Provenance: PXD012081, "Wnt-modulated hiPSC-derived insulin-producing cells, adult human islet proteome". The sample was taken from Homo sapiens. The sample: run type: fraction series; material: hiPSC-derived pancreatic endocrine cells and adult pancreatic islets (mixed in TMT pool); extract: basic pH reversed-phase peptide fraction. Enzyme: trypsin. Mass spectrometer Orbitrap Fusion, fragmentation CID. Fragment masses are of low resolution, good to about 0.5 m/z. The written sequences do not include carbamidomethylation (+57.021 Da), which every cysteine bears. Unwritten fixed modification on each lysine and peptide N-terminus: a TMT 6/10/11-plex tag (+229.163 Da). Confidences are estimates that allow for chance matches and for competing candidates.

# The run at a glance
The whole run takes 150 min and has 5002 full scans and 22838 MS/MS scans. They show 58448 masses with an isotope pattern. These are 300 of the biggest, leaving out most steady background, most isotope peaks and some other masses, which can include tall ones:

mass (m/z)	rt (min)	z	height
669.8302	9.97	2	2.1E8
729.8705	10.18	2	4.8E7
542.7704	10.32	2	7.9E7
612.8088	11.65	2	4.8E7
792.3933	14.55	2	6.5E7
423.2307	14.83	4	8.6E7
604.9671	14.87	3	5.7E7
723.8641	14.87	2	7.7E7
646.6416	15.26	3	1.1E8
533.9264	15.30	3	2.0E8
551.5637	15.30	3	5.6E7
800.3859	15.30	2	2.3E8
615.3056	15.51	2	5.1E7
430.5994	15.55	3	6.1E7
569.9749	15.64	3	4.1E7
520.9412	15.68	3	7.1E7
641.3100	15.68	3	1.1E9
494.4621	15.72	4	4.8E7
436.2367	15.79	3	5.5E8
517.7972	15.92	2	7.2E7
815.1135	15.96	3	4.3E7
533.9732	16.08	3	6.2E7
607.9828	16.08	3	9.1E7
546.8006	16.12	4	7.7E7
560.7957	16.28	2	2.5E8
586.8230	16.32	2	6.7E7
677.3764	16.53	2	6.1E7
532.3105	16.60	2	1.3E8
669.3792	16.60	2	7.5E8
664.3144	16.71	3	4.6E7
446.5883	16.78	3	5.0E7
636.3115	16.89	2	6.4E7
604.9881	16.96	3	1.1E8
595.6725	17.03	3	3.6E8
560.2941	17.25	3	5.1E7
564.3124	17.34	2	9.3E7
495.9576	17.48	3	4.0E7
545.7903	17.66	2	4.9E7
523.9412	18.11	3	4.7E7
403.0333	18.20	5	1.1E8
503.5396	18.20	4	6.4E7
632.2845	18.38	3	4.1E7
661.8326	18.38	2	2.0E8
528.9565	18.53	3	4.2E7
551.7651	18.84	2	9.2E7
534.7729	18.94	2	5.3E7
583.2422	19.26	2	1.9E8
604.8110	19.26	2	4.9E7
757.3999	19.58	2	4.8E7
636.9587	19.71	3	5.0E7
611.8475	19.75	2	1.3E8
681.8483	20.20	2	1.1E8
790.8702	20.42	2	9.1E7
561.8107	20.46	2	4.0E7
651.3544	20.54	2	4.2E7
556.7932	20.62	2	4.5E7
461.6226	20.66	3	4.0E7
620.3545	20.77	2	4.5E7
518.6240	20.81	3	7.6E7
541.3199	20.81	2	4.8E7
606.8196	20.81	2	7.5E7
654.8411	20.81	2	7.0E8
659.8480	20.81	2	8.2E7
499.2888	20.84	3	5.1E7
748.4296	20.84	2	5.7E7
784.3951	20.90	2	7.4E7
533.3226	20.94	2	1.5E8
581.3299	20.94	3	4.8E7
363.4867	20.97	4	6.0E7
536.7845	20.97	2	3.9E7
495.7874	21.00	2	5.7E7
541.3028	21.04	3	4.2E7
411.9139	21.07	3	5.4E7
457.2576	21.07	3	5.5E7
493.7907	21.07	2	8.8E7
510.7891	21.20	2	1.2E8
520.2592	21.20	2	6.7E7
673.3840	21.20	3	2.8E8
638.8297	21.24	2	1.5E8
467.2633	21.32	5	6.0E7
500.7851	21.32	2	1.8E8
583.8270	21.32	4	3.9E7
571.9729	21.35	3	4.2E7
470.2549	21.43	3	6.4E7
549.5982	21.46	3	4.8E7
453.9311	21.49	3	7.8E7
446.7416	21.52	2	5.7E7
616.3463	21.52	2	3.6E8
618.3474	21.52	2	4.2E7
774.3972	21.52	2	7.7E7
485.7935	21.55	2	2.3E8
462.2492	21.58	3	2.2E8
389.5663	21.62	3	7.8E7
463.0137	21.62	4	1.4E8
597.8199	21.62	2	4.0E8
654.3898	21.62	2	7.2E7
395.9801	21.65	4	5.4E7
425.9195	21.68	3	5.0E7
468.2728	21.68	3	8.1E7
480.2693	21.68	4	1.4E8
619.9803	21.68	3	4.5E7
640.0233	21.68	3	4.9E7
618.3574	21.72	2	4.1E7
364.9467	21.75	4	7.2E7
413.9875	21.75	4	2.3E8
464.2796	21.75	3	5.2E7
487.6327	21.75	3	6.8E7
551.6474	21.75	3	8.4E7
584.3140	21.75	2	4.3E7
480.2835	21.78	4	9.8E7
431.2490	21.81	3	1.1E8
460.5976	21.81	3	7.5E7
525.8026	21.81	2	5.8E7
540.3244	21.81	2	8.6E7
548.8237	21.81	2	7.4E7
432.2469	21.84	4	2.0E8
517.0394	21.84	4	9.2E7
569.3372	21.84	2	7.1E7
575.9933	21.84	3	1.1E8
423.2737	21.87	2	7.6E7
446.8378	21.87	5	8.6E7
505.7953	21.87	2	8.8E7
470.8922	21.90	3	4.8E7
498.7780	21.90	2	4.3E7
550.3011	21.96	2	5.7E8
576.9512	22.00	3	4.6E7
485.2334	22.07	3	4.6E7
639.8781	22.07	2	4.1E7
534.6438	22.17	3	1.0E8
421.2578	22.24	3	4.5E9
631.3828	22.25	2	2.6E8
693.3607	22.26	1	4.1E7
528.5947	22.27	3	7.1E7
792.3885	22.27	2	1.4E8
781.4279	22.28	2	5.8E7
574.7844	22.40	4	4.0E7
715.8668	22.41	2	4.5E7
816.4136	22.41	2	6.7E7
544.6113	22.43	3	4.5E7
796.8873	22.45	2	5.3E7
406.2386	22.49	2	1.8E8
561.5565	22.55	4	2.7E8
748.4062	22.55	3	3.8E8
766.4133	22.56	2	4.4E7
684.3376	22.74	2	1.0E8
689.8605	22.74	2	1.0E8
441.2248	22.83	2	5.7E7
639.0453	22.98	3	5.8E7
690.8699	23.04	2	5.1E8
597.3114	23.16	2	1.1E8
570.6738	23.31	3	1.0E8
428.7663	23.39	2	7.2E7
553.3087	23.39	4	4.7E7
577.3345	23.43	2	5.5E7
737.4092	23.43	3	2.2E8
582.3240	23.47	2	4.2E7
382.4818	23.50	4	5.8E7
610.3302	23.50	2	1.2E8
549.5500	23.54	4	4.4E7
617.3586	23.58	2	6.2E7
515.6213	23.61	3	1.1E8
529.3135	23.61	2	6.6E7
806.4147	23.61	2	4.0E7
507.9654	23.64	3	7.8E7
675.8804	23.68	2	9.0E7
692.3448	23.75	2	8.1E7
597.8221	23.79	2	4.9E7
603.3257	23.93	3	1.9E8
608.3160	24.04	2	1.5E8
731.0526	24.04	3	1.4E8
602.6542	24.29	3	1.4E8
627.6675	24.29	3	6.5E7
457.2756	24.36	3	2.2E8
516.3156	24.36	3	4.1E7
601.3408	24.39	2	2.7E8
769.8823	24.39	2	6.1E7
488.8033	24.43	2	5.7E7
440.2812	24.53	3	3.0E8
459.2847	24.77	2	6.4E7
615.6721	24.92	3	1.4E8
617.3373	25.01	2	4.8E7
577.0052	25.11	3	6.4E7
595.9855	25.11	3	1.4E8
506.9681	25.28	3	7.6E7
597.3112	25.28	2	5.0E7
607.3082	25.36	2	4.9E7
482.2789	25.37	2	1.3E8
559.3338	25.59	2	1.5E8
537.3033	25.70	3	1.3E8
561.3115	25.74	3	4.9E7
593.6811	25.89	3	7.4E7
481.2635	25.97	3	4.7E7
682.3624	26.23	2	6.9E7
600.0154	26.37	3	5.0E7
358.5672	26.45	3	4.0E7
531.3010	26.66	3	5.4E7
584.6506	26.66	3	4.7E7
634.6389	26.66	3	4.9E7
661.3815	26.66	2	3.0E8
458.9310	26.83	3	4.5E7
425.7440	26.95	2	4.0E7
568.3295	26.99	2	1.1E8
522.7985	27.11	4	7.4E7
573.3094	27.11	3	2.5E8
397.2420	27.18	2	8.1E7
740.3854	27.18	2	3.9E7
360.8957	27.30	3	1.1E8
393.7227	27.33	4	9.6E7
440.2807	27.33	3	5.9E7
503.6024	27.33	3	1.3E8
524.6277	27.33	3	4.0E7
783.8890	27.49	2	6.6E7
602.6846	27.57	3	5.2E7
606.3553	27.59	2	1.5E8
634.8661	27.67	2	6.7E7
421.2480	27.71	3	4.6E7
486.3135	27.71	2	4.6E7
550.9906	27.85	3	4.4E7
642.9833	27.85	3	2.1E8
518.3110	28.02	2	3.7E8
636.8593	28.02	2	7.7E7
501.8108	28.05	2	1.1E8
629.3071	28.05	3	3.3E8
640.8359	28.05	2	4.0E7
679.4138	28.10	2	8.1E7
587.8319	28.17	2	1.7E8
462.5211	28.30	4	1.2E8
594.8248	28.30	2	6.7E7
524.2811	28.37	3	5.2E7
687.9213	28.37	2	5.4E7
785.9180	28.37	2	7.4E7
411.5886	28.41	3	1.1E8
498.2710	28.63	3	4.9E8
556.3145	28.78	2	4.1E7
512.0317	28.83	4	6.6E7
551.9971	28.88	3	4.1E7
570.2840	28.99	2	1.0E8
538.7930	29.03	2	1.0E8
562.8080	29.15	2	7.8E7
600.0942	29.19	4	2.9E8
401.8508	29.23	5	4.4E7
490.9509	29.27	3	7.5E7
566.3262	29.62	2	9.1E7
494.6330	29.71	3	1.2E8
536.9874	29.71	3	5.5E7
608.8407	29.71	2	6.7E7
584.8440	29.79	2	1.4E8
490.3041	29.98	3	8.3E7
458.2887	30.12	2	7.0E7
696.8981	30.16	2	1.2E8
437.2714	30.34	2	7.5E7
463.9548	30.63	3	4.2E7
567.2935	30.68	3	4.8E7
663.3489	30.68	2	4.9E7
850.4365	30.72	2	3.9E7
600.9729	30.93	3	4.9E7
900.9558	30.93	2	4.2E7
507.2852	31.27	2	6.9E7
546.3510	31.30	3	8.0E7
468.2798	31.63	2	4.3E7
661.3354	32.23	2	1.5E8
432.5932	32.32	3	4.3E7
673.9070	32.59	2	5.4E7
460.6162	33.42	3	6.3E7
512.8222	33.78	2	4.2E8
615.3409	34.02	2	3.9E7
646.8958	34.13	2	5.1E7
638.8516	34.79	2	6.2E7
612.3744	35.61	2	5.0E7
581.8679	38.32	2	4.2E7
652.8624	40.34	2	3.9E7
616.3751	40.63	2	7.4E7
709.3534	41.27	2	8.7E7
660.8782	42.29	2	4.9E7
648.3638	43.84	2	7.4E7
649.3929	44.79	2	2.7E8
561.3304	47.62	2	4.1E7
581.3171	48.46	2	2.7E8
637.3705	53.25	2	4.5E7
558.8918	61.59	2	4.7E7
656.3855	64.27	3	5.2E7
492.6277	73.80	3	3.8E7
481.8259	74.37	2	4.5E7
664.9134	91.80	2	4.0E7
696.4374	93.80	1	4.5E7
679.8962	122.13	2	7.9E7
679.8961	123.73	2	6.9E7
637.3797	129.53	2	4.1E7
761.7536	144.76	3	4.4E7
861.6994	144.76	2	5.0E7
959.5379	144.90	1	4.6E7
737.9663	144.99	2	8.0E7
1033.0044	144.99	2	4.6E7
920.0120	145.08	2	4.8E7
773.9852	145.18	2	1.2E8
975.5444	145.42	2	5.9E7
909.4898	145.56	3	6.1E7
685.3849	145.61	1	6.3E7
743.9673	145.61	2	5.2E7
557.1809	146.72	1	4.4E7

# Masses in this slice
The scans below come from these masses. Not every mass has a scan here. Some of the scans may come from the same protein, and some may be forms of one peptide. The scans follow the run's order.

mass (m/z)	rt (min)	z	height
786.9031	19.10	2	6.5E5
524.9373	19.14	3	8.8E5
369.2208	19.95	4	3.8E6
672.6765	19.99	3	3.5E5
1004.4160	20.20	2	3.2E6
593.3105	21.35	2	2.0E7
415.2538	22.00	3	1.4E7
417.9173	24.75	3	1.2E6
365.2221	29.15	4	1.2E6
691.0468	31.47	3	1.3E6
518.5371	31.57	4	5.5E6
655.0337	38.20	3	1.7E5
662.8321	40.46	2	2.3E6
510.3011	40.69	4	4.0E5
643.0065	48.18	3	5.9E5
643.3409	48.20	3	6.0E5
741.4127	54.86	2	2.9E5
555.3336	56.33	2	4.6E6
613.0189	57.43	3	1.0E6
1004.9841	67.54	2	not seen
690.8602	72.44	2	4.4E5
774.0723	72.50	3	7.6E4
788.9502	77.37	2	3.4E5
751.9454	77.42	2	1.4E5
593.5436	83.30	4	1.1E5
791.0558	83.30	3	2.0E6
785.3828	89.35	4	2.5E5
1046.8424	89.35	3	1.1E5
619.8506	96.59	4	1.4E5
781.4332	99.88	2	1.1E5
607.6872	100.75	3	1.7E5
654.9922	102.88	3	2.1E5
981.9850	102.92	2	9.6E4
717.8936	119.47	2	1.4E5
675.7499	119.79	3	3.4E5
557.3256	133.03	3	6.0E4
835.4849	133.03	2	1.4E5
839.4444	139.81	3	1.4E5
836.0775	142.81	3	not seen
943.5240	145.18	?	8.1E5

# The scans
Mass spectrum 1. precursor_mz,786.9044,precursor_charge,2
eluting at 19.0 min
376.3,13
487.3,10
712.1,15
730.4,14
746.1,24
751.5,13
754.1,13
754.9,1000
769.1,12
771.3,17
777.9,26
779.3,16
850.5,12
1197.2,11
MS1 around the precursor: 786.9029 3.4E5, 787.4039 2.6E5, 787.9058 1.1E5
Peak labels: 376.3 = y1; 850.5 = b5; 777.9 = parent-H2O²⁺
Suggested sequence: EQYEAM[Oxidation]AEK (prob. 90%)

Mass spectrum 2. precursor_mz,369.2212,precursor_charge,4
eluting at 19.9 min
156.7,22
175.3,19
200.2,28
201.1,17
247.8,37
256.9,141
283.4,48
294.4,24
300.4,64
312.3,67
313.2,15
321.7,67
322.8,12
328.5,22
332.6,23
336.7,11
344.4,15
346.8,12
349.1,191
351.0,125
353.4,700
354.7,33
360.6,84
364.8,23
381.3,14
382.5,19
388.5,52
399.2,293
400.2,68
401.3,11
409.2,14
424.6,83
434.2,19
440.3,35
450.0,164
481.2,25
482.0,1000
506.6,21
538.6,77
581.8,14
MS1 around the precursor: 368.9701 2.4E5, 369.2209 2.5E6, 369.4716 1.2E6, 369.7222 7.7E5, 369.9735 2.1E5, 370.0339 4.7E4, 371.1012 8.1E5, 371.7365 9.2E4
Peak labels: 312.3 = y2; 156.7 = y2²⁺; 399.2 = y3; 200.2 = y3²⁺; 256.9 = y4²⁺; 351.0 = b2²⁺; 424.6 = b3²⁺; 482.0 = b4²⁺; 538.6 = b5²⁺; 400.2 = y3 isotope
Suggested sequence: KLM[Oxidation]DLSHR (prob. 99%)

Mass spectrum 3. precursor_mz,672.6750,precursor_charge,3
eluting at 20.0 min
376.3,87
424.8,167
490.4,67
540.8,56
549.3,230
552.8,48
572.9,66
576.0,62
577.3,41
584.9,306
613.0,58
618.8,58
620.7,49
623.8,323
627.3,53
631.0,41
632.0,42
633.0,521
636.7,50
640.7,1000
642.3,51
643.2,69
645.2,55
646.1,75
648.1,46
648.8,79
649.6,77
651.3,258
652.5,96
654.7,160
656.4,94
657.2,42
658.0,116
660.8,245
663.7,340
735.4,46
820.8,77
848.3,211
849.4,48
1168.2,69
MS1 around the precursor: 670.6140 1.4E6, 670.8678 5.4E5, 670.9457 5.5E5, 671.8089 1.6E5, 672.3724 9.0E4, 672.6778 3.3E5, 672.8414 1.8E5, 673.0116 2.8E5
Peak labels: 376.3 = y1; 490.4 = y2; 577.3 = y3; 848.3 = y6; 424.8 = y6²⁺; 549.3 = b8²⁺; 584.9 = b9²⁺; 633.0 = b10²⁺; 820.8 = b14²⁺; 660.8 = y11-H2O²⁺; 849.4 = y6 isotope
Suggested sequence: TLM[Oxidation]SSGQM[Oxidation]APSSSNK (prob. 90%)

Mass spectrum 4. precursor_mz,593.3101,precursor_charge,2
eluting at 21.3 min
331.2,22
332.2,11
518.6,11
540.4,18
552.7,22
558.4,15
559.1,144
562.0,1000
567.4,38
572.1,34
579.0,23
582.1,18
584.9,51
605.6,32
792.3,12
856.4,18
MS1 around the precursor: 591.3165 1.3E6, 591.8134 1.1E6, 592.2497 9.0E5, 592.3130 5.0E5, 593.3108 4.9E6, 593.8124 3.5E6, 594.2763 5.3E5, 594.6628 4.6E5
Peak labels: none
Suggested sequence: TFTM[Oxidation]EGVR (prob. 90%)

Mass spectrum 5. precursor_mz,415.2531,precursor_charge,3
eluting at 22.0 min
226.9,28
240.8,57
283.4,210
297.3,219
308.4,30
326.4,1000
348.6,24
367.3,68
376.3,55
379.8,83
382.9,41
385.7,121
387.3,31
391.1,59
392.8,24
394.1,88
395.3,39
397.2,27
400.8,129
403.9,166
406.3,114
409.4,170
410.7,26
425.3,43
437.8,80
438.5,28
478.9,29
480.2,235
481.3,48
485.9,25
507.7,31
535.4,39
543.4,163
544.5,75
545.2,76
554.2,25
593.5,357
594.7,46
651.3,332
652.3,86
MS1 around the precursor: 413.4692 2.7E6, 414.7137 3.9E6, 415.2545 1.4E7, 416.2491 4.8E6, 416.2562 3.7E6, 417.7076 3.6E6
Peak labels: 425.3 = y3; 651.3 = y5; 326.4 = y5²⁺; 382.9 = y6²⁺; 367.3 = b1; 480.2 = b2; 593.5 = b3; 297.3 = b3²⁺; 478.9 = b6²⁺; 535.4 = b7²⁺; 409.4 = parent-H2O³⁺; 481.3 = b2 isotope; 652.3 = y5 isotope
Suggested sequence: HLLPEHIR (prob. 99%)

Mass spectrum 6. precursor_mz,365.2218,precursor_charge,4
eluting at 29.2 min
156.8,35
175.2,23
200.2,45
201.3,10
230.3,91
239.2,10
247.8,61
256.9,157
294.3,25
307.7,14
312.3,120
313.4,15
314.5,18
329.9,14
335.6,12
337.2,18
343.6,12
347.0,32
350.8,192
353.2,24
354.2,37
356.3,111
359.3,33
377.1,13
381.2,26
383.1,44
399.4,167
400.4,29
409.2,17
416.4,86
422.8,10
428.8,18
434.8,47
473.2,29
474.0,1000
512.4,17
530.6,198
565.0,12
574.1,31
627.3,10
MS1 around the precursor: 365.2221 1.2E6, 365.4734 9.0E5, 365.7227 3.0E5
Against scan 2, the neutral mass is about 16.00 Da lighter. Shared peaks include scan 2's b2²⁺, y2, y2²⁺, y3, y3²⁺ and y4²⁺. Moved by the same mass, divided by the ion's charge: scan 2's b3²⁺ to 416.4, b4²⁺ to 474.0, b5²⁺ to 530.6.
Peak labels: 175.2 = y1; 312.3 = y2; 156.8 = y2²⁺; 399.4 = y3; 200.2 = y3²⁺; 256.9 = y4²⁺; 350.8 = b2²⁺; 416.4 = b3²⁺; 474.0 = b4²⁺; 530.6 = b5²⁺; 574.1 = b6²⁺; 381.2 = y3-H2O; 400.4 = y3 isotope
Suggested sequence: KLMDLSHR (prob. 99%)

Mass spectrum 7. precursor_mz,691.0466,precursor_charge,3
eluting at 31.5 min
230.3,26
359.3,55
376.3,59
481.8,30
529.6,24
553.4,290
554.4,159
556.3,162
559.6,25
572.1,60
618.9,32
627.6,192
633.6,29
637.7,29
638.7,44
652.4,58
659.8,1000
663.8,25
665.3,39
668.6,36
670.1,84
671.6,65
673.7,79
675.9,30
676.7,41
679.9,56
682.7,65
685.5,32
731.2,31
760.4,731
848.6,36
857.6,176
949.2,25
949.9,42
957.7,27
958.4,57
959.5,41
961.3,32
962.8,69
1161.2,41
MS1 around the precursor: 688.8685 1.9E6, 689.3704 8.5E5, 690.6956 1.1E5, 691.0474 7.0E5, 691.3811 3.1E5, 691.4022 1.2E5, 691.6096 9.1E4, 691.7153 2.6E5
Peak labels: 553.4 = y5; 559.6 = y10²⁺; 949.2 = b16²⁺; 556.3 = a3 or b8²⁺
Suggested sequence: EPQGALERPPVDHGLAR (prob. 90%)

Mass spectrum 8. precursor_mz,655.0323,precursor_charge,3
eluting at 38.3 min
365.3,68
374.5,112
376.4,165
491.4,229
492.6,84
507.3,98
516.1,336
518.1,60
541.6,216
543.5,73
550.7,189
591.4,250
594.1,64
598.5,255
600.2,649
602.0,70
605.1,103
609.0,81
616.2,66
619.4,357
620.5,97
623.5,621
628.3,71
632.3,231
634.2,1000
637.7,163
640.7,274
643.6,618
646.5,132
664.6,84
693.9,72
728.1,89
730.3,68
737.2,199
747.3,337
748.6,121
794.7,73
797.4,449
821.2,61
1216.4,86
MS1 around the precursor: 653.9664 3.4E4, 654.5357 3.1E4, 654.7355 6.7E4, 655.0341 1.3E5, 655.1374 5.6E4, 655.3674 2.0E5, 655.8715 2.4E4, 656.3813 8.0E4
Peak labels: 376.4 = y1; 491.4 = y2; 619.4 = y3; 747.3 = y4; 374.5 = y4²⁺; 518.1 = y7²⁺; 543.5 = b3; 516.1 = b8²⁺; 609.0 = b10²⁺; 737.2 = b12²⁺; 794.7 = b13²⁺; 797.4 = b6-H2O; 600.2 = b10-H2O²⁺; 728.1 = b12-H2O²⁺; 620.5 = y3 isotope
Suggested sequence: LTVSQGNTSVQQDK (prob. 90%)

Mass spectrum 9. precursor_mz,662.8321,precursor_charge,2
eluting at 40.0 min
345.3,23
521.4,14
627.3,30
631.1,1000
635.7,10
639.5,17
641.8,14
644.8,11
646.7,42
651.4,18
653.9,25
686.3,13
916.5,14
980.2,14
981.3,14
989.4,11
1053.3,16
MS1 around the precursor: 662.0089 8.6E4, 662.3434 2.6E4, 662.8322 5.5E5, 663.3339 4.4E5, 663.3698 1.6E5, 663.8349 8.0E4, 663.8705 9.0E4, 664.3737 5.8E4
Peak labels: 345.3 = b1; 653.9 = parent-H2O²⁺
Suggested sequence: DM[Oxidation]FPGPYPR (prob. 90%)

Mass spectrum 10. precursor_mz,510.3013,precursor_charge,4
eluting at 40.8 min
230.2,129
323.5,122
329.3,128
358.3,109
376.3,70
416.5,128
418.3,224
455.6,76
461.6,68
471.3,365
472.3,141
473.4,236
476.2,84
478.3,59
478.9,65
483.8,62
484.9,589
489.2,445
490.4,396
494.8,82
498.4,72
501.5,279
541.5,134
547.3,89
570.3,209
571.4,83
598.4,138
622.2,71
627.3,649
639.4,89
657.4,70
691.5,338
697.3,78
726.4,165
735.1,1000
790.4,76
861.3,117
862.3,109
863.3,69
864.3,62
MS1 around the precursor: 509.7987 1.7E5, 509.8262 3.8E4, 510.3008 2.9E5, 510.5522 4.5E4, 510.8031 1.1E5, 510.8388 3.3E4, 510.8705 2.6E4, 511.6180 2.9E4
Peak labels: 323.5 = y3²⁺; 416.5 = y5²⁺; 484.9 = y6²⁺; 541.5 = y7²⁺; 598.4 = y8²⁺; 627.3 = y9²⁺; 418.3 = y9³⁺; 691.5 = y10²⁺; 461.6 = y10³⁺; 735.1 = y11²⁺; 358.3 = b1; 471.3 = b2; 570.3 = b3; 657.4 = b4; 329.3 = b4²⁺; 697.3 = b11²⁺; 622.2 = b13³⁺; 639.4 = b4-H2O; 472.3 = b2 isotope; 571.4 = b3 isotope
Suggested sequence: QLVSEGNIHADKIR (prob. 99%)

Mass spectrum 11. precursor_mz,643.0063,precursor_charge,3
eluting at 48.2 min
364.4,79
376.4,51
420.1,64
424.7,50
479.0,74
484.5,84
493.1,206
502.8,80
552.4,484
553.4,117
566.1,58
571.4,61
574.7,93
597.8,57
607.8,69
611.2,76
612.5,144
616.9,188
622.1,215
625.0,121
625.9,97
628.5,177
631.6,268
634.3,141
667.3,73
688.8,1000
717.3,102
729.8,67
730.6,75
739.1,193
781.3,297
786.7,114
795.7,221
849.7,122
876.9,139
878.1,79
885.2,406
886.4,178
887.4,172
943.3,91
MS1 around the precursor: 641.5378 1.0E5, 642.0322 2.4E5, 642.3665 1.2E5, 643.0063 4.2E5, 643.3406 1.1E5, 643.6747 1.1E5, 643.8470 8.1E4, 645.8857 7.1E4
Peak labels: 552.4 = y4; 667.3 = y5; 781.3 = y12²⁺; 571.4 = b3; 364.4 = b4²⁺; 574.7 = b7²⁺; 688.8 = b9²⁺; 739.1 = b10²⁺; 795.7 = b11²⁺; 876.9 = b12²⁺; 493.1 = b6²⁺ or b10³⁺; 553.4 = y4 isotope
Suggested sequence: HGFRQEYLDTLYR (prob. 99%)

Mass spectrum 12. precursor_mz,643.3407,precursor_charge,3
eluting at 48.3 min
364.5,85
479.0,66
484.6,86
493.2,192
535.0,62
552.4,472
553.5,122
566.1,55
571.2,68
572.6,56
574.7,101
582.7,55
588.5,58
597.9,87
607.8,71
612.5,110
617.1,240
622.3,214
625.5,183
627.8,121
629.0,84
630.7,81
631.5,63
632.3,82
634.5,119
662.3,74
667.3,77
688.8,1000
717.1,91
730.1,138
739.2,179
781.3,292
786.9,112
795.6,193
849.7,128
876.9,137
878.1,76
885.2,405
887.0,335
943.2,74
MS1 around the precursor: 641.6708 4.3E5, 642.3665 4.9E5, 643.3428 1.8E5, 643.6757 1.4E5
Peak labels: 552.4 = y4; 667.3 = y5; 781.3 = y12²⁺; 571.2 = b3; 364.5 = b4²⁺; 574.7 = b7²⁺; 688.8 = b9²⁺; 739.2 = b10²⁺; 795.6 = b11²⁺; 876.9 = b12²⁺; 730.1 = b10-H2O²⁺; 493.2 = b6²⁺ or b10³⁺; 553.5 = y4 isotope
Suggested sequence: HGFRQEYLDTLYR via the M+1 peak (prob. 99%)

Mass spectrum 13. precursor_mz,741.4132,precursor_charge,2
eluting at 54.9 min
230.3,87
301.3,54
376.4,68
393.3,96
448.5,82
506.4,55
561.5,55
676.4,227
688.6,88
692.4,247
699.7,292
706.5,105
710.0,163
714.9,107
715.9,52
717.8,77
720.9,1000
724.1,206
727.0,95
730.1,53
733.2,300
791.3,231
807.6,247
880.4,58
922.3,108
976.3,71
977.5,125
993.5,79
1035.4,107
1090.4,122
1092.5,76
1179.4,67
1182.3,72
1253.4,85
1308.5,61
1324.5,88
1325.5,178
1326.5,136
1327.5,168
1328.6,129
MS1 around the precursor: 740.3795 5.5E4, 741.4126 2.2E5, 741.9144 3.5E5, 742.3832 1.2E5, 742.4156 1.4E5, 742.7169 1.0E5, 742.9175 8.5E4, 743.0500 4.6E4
Peak labels: 976.3 = y9; 393.3 = b1; 506.4 = b2; 733.2 = parent-NH3²⁺
Suggested sequence: YLGSTQLVSER (prob. 60%)

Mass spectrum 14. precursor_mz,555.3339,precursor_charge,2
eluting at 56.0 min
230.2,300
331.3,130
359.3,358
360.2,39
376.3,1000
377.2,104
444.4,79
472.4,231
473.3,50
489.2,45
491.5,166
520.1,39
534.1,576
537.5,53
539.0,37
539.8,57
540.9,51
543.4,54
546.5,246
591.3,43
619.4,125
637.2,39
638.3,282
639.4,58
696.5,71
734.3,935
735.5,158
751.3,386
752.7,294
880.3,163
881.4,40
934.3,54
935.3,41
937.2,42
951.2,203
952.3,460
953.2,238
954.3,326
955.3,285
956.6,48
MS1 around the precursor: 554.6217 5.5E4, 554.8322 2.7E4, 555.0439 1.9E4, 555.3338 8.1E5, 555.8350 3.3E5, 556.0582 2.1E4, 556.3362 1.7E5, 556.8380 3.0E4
Peak labels: none
Suggested sequence: not identified

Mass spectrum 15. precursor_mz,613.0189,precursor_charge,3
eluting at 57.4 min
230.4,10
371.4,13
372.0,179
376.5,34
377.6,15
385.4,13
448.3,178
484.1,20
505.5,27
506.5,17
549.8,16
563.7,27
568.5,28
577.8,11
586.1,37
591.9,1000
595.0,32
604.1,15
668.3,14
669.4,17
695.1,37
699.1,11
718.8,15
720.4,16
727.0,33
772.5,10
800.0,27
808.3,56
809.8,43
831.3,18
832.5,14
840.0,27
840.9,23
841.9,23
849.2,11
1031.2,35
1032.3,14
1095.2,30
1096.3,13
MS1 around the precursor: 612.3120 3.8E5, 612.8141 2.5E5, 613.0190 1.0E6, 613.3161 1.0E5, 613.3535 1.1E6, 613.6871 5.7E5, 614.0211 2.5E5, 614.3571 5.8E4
Peak labels: 372.0 = y4²⁺; 727.0 = b8²⁺
Suggested sequence: FSQM[Oxidation]LQDKPLR (prob. 95%)

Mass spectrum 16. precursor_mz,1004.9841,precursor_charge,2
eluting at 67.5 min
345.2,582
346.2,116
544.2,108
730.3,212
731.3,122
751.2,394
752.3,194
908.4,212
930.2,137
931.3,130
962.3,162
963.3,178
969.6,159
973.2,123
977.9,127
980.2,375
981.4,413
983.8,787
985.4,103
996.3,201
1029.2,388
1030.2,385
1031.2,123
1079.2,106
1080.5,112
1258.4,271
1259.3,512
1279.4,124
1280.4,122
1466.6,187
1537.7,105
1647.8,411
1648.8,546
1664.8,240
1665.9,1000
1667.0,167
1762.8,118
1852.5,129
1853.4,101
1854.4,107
Peak labels: 544.2 = y5; 730.3 = y6; 930.2 = y8; 1029.2 = y9; 1258.4 = y11; 1664.8 = y14; 345.2 = b1; 751.2 = b4; 980.2 = b6; 1079.2 = b7; 1279.4 = b9; 962.3 = b6-H2O; 963.3 = b6-NH3; 731.3 = y6 isotope; 752.3 = b4 isotope; 1280.4 = b9 isotope
Suggested sequence: N[Deamidated]QYDNDVTVWSPQGR (prob. 55%)

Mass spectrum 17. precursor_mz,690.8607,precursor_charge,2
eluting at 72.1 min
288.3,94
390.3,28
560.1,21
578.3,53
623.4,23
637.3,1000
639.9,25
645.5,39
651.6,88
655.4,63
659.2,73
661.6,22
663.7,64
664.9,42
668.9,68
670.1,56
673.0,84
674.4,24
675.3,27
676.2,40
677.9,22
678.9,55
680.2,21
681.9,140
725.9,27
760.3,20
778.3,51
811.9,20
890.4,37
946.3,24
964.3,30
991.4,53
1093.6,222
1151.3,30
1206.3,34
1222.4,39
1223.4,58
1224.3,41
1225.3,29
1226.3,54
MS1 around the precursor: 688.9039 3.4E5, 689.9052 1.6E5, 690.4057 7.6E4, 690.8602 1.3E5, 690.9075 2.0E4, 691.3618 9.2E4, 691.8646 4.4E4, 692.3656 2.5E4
Peak labels: 288.3 = y2; 890.4 = y7; 991.4 = y8; 390.3 = b1; 578.3 = b3; 778.3 = b5; 964.3 = b6; 1093.6 = b7; 560.1 = b3-H2O; 760.3 = b5-H2O; 681.9 = parent-H2O²⁺
Suggested sequence: CTSISWELR (prob. 99%)

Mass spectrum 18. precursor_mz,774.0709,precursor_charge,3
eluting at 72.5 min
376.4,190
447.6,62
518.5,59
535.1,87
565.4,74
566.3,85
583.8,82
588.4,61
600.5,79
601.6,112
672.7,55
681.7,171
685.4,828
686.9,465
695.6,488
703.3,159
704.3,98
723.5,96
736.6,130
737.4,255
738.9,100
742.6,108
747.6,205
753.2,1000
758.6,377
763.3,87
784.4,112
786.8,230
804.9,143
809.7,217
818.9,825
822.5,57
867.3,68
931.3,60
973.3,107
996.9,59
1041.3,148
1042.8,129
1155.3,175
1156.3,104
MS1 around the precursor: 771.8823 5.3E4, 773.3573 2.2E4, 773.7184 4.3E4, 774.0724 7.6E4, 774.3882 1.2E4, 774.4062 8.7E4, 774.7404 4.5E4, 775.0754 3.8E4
Peak labels: 376.4 = y1; 588.4 = y3; 685.4 = y4; 784.4 = y5; 931.3 = y6; 583.8 = y8²⁺; 600.5 = b4; 763.3 = b5; 1041.3 = b7; 1155.3 = b8; 695.6 = b10²⁺; 818.9 = b12²⁺; 867.3 = b13²⁺; 973.3 = b15²⁺; 1156.3 = b8 isotope
Suggested sequence: SIAVYYDNPHM[Oxidation]VPPDK (prob. 99%)

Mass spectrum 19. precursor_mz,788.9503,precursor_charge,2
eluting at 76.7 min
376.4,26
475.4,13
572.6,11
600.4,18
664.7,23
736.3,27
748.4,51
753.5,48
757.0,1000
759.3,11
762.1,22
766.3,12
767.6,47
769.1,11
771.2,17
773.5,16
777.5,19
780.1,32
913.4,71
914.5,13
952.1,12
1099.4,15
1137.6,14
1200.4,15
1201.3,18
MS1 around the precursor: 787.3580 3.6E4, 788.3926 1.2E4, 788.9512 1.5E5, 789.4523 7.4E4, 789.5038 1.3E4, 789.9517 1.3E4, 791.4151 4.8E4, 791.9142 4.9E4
Peak labels: 913.4 = y6; 914.5 = y6 isotope
Suggested sequence: M[Oxidation]TWPNNIVK (prob. 90%)

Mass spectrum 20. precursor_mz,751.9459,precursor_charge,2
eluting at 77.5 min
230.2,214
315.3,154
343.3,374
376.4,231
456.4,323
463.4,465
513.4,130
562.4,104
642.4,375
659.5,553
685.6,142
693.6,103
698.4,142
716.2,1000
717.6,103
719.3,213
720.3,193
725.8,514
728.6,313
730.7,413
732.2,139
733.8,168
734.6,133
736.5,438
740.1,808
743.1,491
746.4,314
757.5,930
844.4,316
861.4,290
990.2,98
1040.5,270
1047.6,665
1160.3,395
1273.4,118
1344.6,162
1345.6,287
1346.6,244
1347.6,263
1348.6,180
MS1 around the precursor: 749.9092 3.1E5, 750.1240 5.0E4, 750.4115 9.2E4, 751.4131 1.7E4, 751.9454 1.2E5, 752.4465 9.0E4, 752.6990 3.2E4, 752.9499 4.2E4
Peak labels: 376.4 = y1; 463.4 = y2; 562.4 = y3; 659.5 = y4; 746.4 = y5; 861.4 = y6; 1047.6 = y8; 1160.3 = y9; 343.3 = b1; 456.4 = b2; 513.4 = b3; 642.4 = b4; 757.5 = b5; 844.4 = b6; 1040.5 = b8; 315.3 = a1; 743.1 = parent-H2O²⁺
Suggested sequence: LLGEDSPVSK (prob. 99%)

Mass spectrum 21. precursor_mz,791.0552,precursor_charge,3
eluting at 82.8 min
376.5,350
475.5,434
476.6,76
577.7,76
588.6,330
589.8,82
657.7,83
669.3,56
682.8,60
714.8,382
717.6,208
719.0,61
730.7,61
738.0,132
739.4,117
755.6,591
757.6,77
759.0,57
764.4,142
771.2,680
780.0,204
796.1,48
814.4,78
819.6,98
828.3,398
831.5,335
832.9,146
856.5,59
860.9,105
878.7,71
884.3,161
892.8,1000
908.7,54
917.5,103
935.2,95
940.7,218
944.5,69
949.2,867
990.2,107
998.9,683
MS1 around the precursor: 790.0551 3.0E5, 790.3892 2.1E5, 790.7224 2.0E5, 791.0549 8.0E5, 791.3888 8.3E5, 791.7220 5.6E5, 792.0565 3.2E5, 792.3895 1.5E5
Peak labels: 376.5 = y1; 475.5 = y2; 588.6 = y3; 717.6 = y4; 831.5 = y5; 730.7 = b4; 577.7 = b7²⁺; 657.7 = b8²⁺; 714.8 = b9²⁺; 771.2 = b10²⁺; 828.3 = b11²⁺; 892.8 = b12²⁺; 949.2 = b13²⁺; 998.9 = b14²⁺; 476.6 = y2 isotope; 589.8 = y3 isotope
Suggested sequence: HM[Oxidation]SEFM[Oxidation]ECNLNELVK (prob. 99%)

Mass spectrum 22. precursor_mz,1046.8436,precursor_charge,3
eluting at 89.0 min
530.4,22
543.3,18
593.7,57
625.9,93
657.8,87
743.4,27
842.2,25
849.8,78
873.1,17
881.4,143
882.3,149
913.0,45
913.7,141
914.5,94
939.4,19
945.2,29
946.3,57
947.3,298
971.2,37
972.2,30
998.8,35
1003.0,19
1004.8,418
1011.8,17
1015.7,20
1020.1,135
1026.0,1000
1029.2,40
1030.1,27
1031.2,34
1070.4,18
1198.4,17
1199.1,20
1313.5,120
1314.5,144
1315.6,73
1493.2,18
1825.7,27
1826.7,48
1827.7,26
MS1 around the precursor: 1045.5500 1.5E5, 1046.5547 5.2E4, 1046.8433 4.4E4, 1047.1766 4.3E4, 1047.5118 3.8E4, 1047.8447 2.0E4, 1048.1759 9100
Peak labels: 530.4 = y3; 743.4 = b5; 842.2 = b6; 1070.4 = b8; 1026.0 = y16-H2O²⁺; 913.7 = y14²⁺ or b15²⁺; 1313.5 = y9 or b10
Suggested sequence: ELAAEVEVQDGPNEDGEM[Oxidation]FM[Oxidation]RPGK (prob. 90%)

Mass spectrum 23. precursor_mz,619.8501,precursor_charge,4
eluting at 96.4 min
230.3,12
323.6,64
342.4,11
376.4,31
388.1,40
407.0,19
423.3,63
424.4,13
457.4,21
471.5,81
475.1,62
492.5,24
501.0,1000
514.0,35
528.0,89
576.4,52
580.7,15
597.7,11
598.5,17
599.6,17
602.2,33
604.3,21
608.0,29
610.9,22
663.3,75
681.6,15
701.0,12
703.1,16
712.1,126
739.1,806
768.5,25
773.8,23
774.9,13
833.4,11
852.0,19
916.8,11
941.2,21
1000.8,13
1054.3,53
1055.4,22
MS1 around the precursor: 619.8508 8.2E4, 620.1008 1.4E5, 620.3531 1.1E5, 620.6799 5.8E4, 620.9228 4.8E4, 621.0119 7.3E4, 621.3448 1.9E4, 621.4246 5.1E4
Peak labels: 376.4 = y1; 501.0 = y6²⁺; 663.3 = y9²⁺; 712.1 = y10²⁺; 475.1 = y10³⁺; 768.5 = y11²⁺; 457.4 = b2; 941.2 = b6; 471.5 = b6²⁺; 1054.3 = b7; 528.0 = b7²⁺; 576.4 = b8²⁺; 739.1 = b11²⁺; 1055.4 = b7 isotope
Suggested sequence: RAPEEELPPLDPEEIRK (prob. 99%)

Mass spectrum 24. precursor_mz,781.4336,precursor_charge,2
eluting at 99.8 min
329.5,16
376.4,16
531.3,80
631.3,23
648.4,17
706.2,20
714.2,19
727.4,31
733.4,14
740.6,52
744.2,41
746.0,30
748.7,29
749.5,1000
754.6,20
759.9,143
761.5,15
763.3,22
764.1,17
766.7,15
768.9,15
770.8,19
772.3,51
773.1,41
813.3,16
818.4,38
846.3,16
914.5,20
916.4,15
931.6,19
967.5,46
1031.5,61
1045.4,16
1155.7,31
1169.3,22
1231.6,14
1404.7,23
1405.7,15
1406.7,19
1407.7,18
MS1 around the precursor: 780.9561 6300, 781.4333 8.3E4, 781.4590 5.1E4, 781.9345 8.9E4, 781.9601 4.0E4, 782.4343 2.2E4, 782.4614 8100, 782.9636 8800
Peak labels: 531.3 = y4; 1031.5 = b7
Suggested sequence: VTLM[Oxidation]LLDQNNR (prob. 90%)

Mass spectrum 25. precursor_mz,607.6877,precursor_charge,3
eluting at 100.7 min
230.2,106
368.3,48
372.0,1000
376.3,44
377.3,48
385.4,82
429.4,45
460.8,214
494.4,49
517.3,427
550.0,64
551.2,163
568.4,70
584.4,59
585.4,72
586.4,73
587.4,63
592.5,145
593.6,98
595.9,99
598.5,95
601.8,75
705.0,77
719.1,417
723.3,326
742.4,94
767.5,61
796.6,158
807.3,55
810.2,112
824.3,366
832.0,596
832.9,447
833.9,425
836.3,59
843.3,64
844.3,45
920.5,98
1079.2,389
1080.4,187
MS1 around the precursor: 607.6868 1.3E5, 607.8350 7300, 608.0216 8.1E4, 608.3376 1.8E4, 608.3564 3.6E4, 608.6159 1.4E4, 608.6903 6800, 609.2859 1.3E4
Peak labels: 385.4 = y3; 742.4 = y4; 372.0 = y4²⁺; 429.4 = y5²⁺; 550.0 = y7²⁺; 377.3 = b1; 592.5 = b3; 723.3 = b4; 836.3 = b5; 1079.2 = b7; 719.1 = b8²⁺; 767.5 = b9²⁺; 824.3 = b10²⁺; 601.8 = parent-H2O³⁺; 1080.4 = b7 isotope
Suggested sequence: FSQMLQDKPLR (prob. 99%)

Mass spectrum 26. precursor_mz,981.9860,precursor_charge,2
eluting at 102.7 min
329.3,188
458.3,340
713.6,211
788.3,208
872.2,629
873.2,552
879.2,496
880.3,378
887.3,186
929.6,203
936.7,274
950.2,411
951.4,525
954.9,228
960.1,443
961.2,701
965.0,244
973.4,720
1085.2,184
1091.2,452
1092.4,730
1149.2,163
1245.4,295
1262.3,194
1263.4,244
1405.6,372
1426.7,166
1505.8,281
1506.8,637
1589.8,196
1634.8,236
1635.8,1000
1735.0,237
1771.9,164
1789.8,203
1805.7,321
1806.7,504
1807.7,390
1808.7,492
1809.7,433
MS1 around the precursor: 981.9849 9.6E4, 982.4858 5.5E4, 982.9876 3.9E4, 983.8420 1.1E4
Peak labels: 872.2 = y7; 1505.8 = y12; 1634.8 = y13; 329.3 = b1; 458.3 = b2; 879.2 = b5; 1091.2 = b7; 1262.3 = b9; 1245.4 = b9-NH3
Suggested sequence: VETCCVIGNYYSLR (prob. 90%)

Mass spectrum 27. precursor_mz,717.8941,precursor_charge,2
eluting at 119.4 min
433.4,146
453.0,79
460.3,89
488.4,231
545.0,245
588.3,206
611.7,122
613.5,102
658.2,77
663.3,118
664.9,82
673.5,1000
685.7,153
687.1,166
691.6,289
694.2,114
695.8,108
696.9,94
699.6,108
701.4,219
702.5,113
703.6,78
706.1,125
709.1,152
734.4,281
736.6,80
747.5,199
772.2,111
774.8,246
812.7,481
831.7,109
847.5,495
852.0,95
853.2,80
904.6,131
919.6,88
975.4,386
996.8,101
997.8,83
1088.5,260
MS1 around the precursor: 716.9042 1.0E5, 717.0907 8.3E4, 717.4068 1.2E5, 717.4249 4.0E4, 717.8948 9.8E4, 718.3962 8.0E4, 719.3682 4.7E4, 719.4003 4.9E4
Peak labels: 460.3 = y4; 588.3 = y6; 701.4 = y7; 772.2 = y8; 663.3 = b4; 734.4 = b5; 847.5 = b6; 904.6 = b7; 975.4 = b8; 1088.5 = b9; 488.4 = b2-NH3; 709.1 = parent-H2O²⁺; 702.5 = y7 isotope
Suggested sequence: FQSAAIGALQEA (prob. 99%)

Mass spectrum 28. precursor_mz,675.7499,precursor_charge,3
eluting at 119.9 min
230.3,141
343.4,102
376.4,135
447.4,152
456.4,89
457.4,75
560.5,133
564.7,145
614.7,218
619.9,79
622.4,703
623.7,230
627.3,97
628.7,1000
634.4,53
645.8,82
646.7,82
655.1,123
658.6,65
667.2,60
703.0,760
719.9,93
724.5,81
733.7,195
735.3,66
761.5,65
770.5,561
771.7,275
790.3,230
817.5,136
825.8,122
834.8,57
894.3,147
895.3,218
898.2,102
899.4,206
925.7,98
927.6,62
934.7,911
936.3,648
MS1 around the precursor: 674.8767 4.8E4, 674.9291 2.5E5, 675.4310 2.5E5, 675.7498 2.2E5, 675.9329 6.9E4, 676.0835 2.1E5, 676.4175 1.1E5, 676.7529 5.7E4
Peak labels: 376.4 = y1; 447.4 = y2; 560.5 = y3; 770.5 = y5; 564.7 = y6²⁺; 645.8 = y7²⁺; 703.0 = y8²⁺; 622.4 = b3; 735.3 = b4; 628.7 = b6²⁺; 733.7 = b8²⁺; 790.3 = b9²⁺; 825.8 = b10²⁺; 724.5 = b8-H2O²⁺
Suggested sequence: YNDIYKPLLAK (prob. 99%)

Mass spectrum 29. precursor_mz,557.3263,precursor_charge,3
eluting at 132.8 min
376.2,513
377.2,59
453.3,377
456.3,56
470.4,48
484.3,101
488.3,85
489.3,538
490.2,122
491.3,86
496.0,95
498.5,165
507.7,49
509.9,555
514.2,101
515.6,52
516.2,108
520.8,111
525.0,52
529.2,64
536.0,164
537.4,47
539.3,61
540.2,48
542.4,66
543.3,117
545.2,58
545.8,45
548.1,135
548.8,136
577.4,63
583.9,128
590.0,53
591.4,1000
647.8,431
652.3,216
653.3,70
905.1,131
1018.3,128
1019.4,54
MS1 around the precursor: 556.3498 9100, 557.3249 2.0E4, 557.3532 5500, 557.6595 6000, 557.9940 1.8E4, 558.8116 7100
Peak labels: 376.2 = y1; 489.3 = y2; 652.3 = y3; 514.2 = y6²⁺; 453.3 = b6²⁺; 509.9 = b7²⁺; 591.4 = b8²⁺; 647.8 = b9²⁺; 516.2 = a3; 377.2 = y1 isotope; 490.2 = y2 isotope; 653.3 = y3 isotope
Suggested sequence: SNIVDM[Oxidation]LYLK (prob. 99%)

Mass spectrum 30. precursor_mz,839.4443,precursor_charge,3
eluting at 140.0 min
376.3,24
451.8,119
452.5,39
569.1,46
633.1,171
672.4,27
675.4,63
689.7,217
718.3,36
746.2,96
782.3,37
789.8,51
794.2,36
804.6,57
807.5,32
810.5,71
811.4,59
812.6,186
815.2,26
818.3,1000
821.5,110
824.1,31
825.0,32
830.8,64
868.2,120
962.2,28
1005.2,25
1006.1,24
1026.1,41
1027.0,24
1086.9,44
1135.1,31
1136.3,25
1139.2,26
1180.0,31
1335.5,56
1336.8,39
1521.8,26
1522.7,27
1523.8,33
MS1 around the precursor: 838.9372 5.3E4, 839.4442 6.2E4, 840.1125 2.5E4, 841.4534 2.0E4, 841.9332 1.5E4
Peak labels: 782.3 = y6; 451.8 = b4²⁺; 569.1 = b6²⁺; 633.1 = b7²⁺; 689.7 = b8²⁺; 746.2 = b9²⁺; 810.5 = b10²⁺; 868.2 = b11²⁺; 672.4 = a2
Suggested sequence: IKSDYAQLLEDM[Oxidation]QNAFR (prob. 99%)

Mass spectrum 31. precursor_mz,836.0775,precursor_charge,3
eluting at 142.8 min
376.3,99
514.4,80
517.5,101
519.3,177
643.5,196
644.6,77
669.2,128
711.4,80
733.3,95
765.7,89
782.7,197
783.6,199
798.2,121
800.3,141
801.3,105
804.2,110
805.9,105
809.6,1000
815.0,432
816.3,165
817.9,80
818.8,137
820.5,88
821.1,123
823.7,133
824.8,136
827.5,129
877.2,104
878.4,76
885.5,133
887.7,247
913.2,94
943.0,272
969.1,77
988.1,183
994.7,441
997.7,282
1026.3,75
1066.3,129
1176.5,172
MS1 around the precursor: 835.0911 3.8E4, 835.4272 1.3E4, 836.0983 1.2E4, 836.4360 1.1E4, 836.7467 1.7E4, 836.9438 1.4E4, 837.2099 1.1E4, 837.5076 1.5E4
Peak labels: 519.3 = y4; 733.3 = y6; 815.0 = y14²⁺; 877.2 = b5; 517.5 = b6²⁺; 887.7 = b13²⁺; 994.7 = b15²⁺; 821.1 = b12-H2O²⁺
Suggested sequence: CLCVDRLPPGFNDVDALCR (prob. 60%)

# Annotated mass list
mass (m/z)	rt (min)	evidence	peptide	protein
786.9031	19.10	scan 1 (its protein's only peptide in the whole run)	EQYEAM[Oxidation]AEK	KRT15 (or a close relative), a contaminant (rests on one peptide)
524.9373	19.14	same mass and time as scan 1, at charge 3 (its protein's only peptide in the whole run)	EQYEAM[Oxidation]AEK	KRT15 (or a close relative), a contaminant (rests on one peptide)
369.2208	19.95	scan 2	KLM[Oxidation]DLSHR	NUP54
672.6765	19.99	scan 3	TLM[Oxidation]SSGQM[Oxidation]APSSSNK	ECPAS
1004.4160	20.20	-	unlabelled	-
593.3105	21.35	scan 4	TFTM[Oxidation]EGVR	KIF3A
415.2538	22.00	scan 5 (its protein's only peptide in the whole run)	HLLPEHIR	MIPEP (rests on one peptide)
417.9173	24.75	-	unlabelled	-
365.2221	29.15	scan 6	KLMDLSHR	NUP54
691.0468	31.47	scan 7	EPQGALERPPVDHGLAR	DHTKD1
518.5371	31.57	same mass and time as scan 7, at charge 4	EPQGALERPPVDHGLAR	DHTKD1
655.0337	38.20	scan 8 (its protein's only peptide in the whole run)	LTVSQGNTSVQQDK	KIF21A (rests on one peptide)
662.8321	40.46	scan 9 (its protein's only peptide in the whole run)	DM[Oxidation]FPGPYPR	NDUFB8 (rests on one peptide)
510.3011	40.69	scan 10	QLVSEGNIHADKIR	SPTBN2
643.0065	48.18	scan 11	HGFRQEYLDTLYR	EIF3E
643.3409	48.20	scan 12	HGFRQEYLDTLYR via the M+1 peak	EIF3E
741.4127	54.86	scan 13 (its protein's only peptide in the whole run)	YLGSTQLVSER (uncertain)	APBA3, if the peptide is right (rests on one peptide)
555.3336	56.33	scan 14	unlabelled	-
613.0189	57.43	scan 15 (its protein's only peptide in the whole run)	FSQM[Oxidation]LQDKPLR	CCDC86 (rests on one peptide)
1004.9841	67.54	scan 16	N[Deamidated]QYDNDVTVWSPQGR (uncertain)	PSMA1, if the peptide is right
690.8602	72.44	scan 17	CTSISWELR	PIGT
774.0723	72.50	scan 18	SIAVYYDNPHM[Oxidation]VPPDK	TEX264
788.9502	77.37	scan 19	M[Oxidation]TWPNNIVK	ASH2L
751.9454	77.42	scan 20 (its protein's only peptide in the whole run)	LLGEDSPVSK	RNPEPL1 (rests on one peptide)
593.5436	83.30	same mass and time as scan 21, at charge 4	HM[Oxidation]SEFM[Oxidation]ECNLNELVK	PSMA1
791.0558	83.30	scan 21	HM[Oxidation]SEFM[Oxidation]ECNLNELVK	PSMA1
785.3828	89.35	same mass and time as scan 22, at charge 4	ELAAEVEVQDGPNEDGEM[Oxidation]FM[Oxidation]RPGK	CYC1
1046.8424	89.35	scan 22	ELAAEVEVQDGPNEDGEM[Oxidation]FM[Oxidation]RPGK	CYC1
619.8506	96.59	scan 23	RAPEEELPPLDPEEIRK	RAVER1
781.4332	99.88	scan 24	VTLM[Oxidation]LLDQNNR	TRAF2
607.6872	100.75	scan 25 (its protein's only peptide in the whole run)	FSQMLQDKPLR	CCDC86 (rests on one peptide)
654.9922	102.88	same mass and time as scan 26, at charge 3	VETCCVIGNYYSLR	CDC23
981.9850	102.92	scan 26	VETCCVIGNYYSLR	CDC23
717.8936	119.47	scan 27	FQSAAIGALQEA	H3-3A (or a close relative)
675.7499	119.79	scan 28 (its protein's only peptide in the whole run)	YNDIYKPLLAK	NAP1L5 (rests on one peptide)
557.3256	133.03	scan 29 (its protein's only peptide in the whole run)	SNIVDM[Oxidation]LYLK	CNNM3 (rests on one peptide)
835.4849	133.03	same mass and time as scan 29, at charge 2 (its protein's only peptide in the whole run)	SNIVDM[Oxidation]LYLK	CNNM3 (rests on one peptide)
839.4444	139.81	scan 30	IKSDYAQLLEDM[Oxidation]QNAFR	ATP6V1A
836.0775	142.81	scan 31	CLCVDRLPPGFNDVDALCR (uncertain)	RAVER1, if the peptide is right
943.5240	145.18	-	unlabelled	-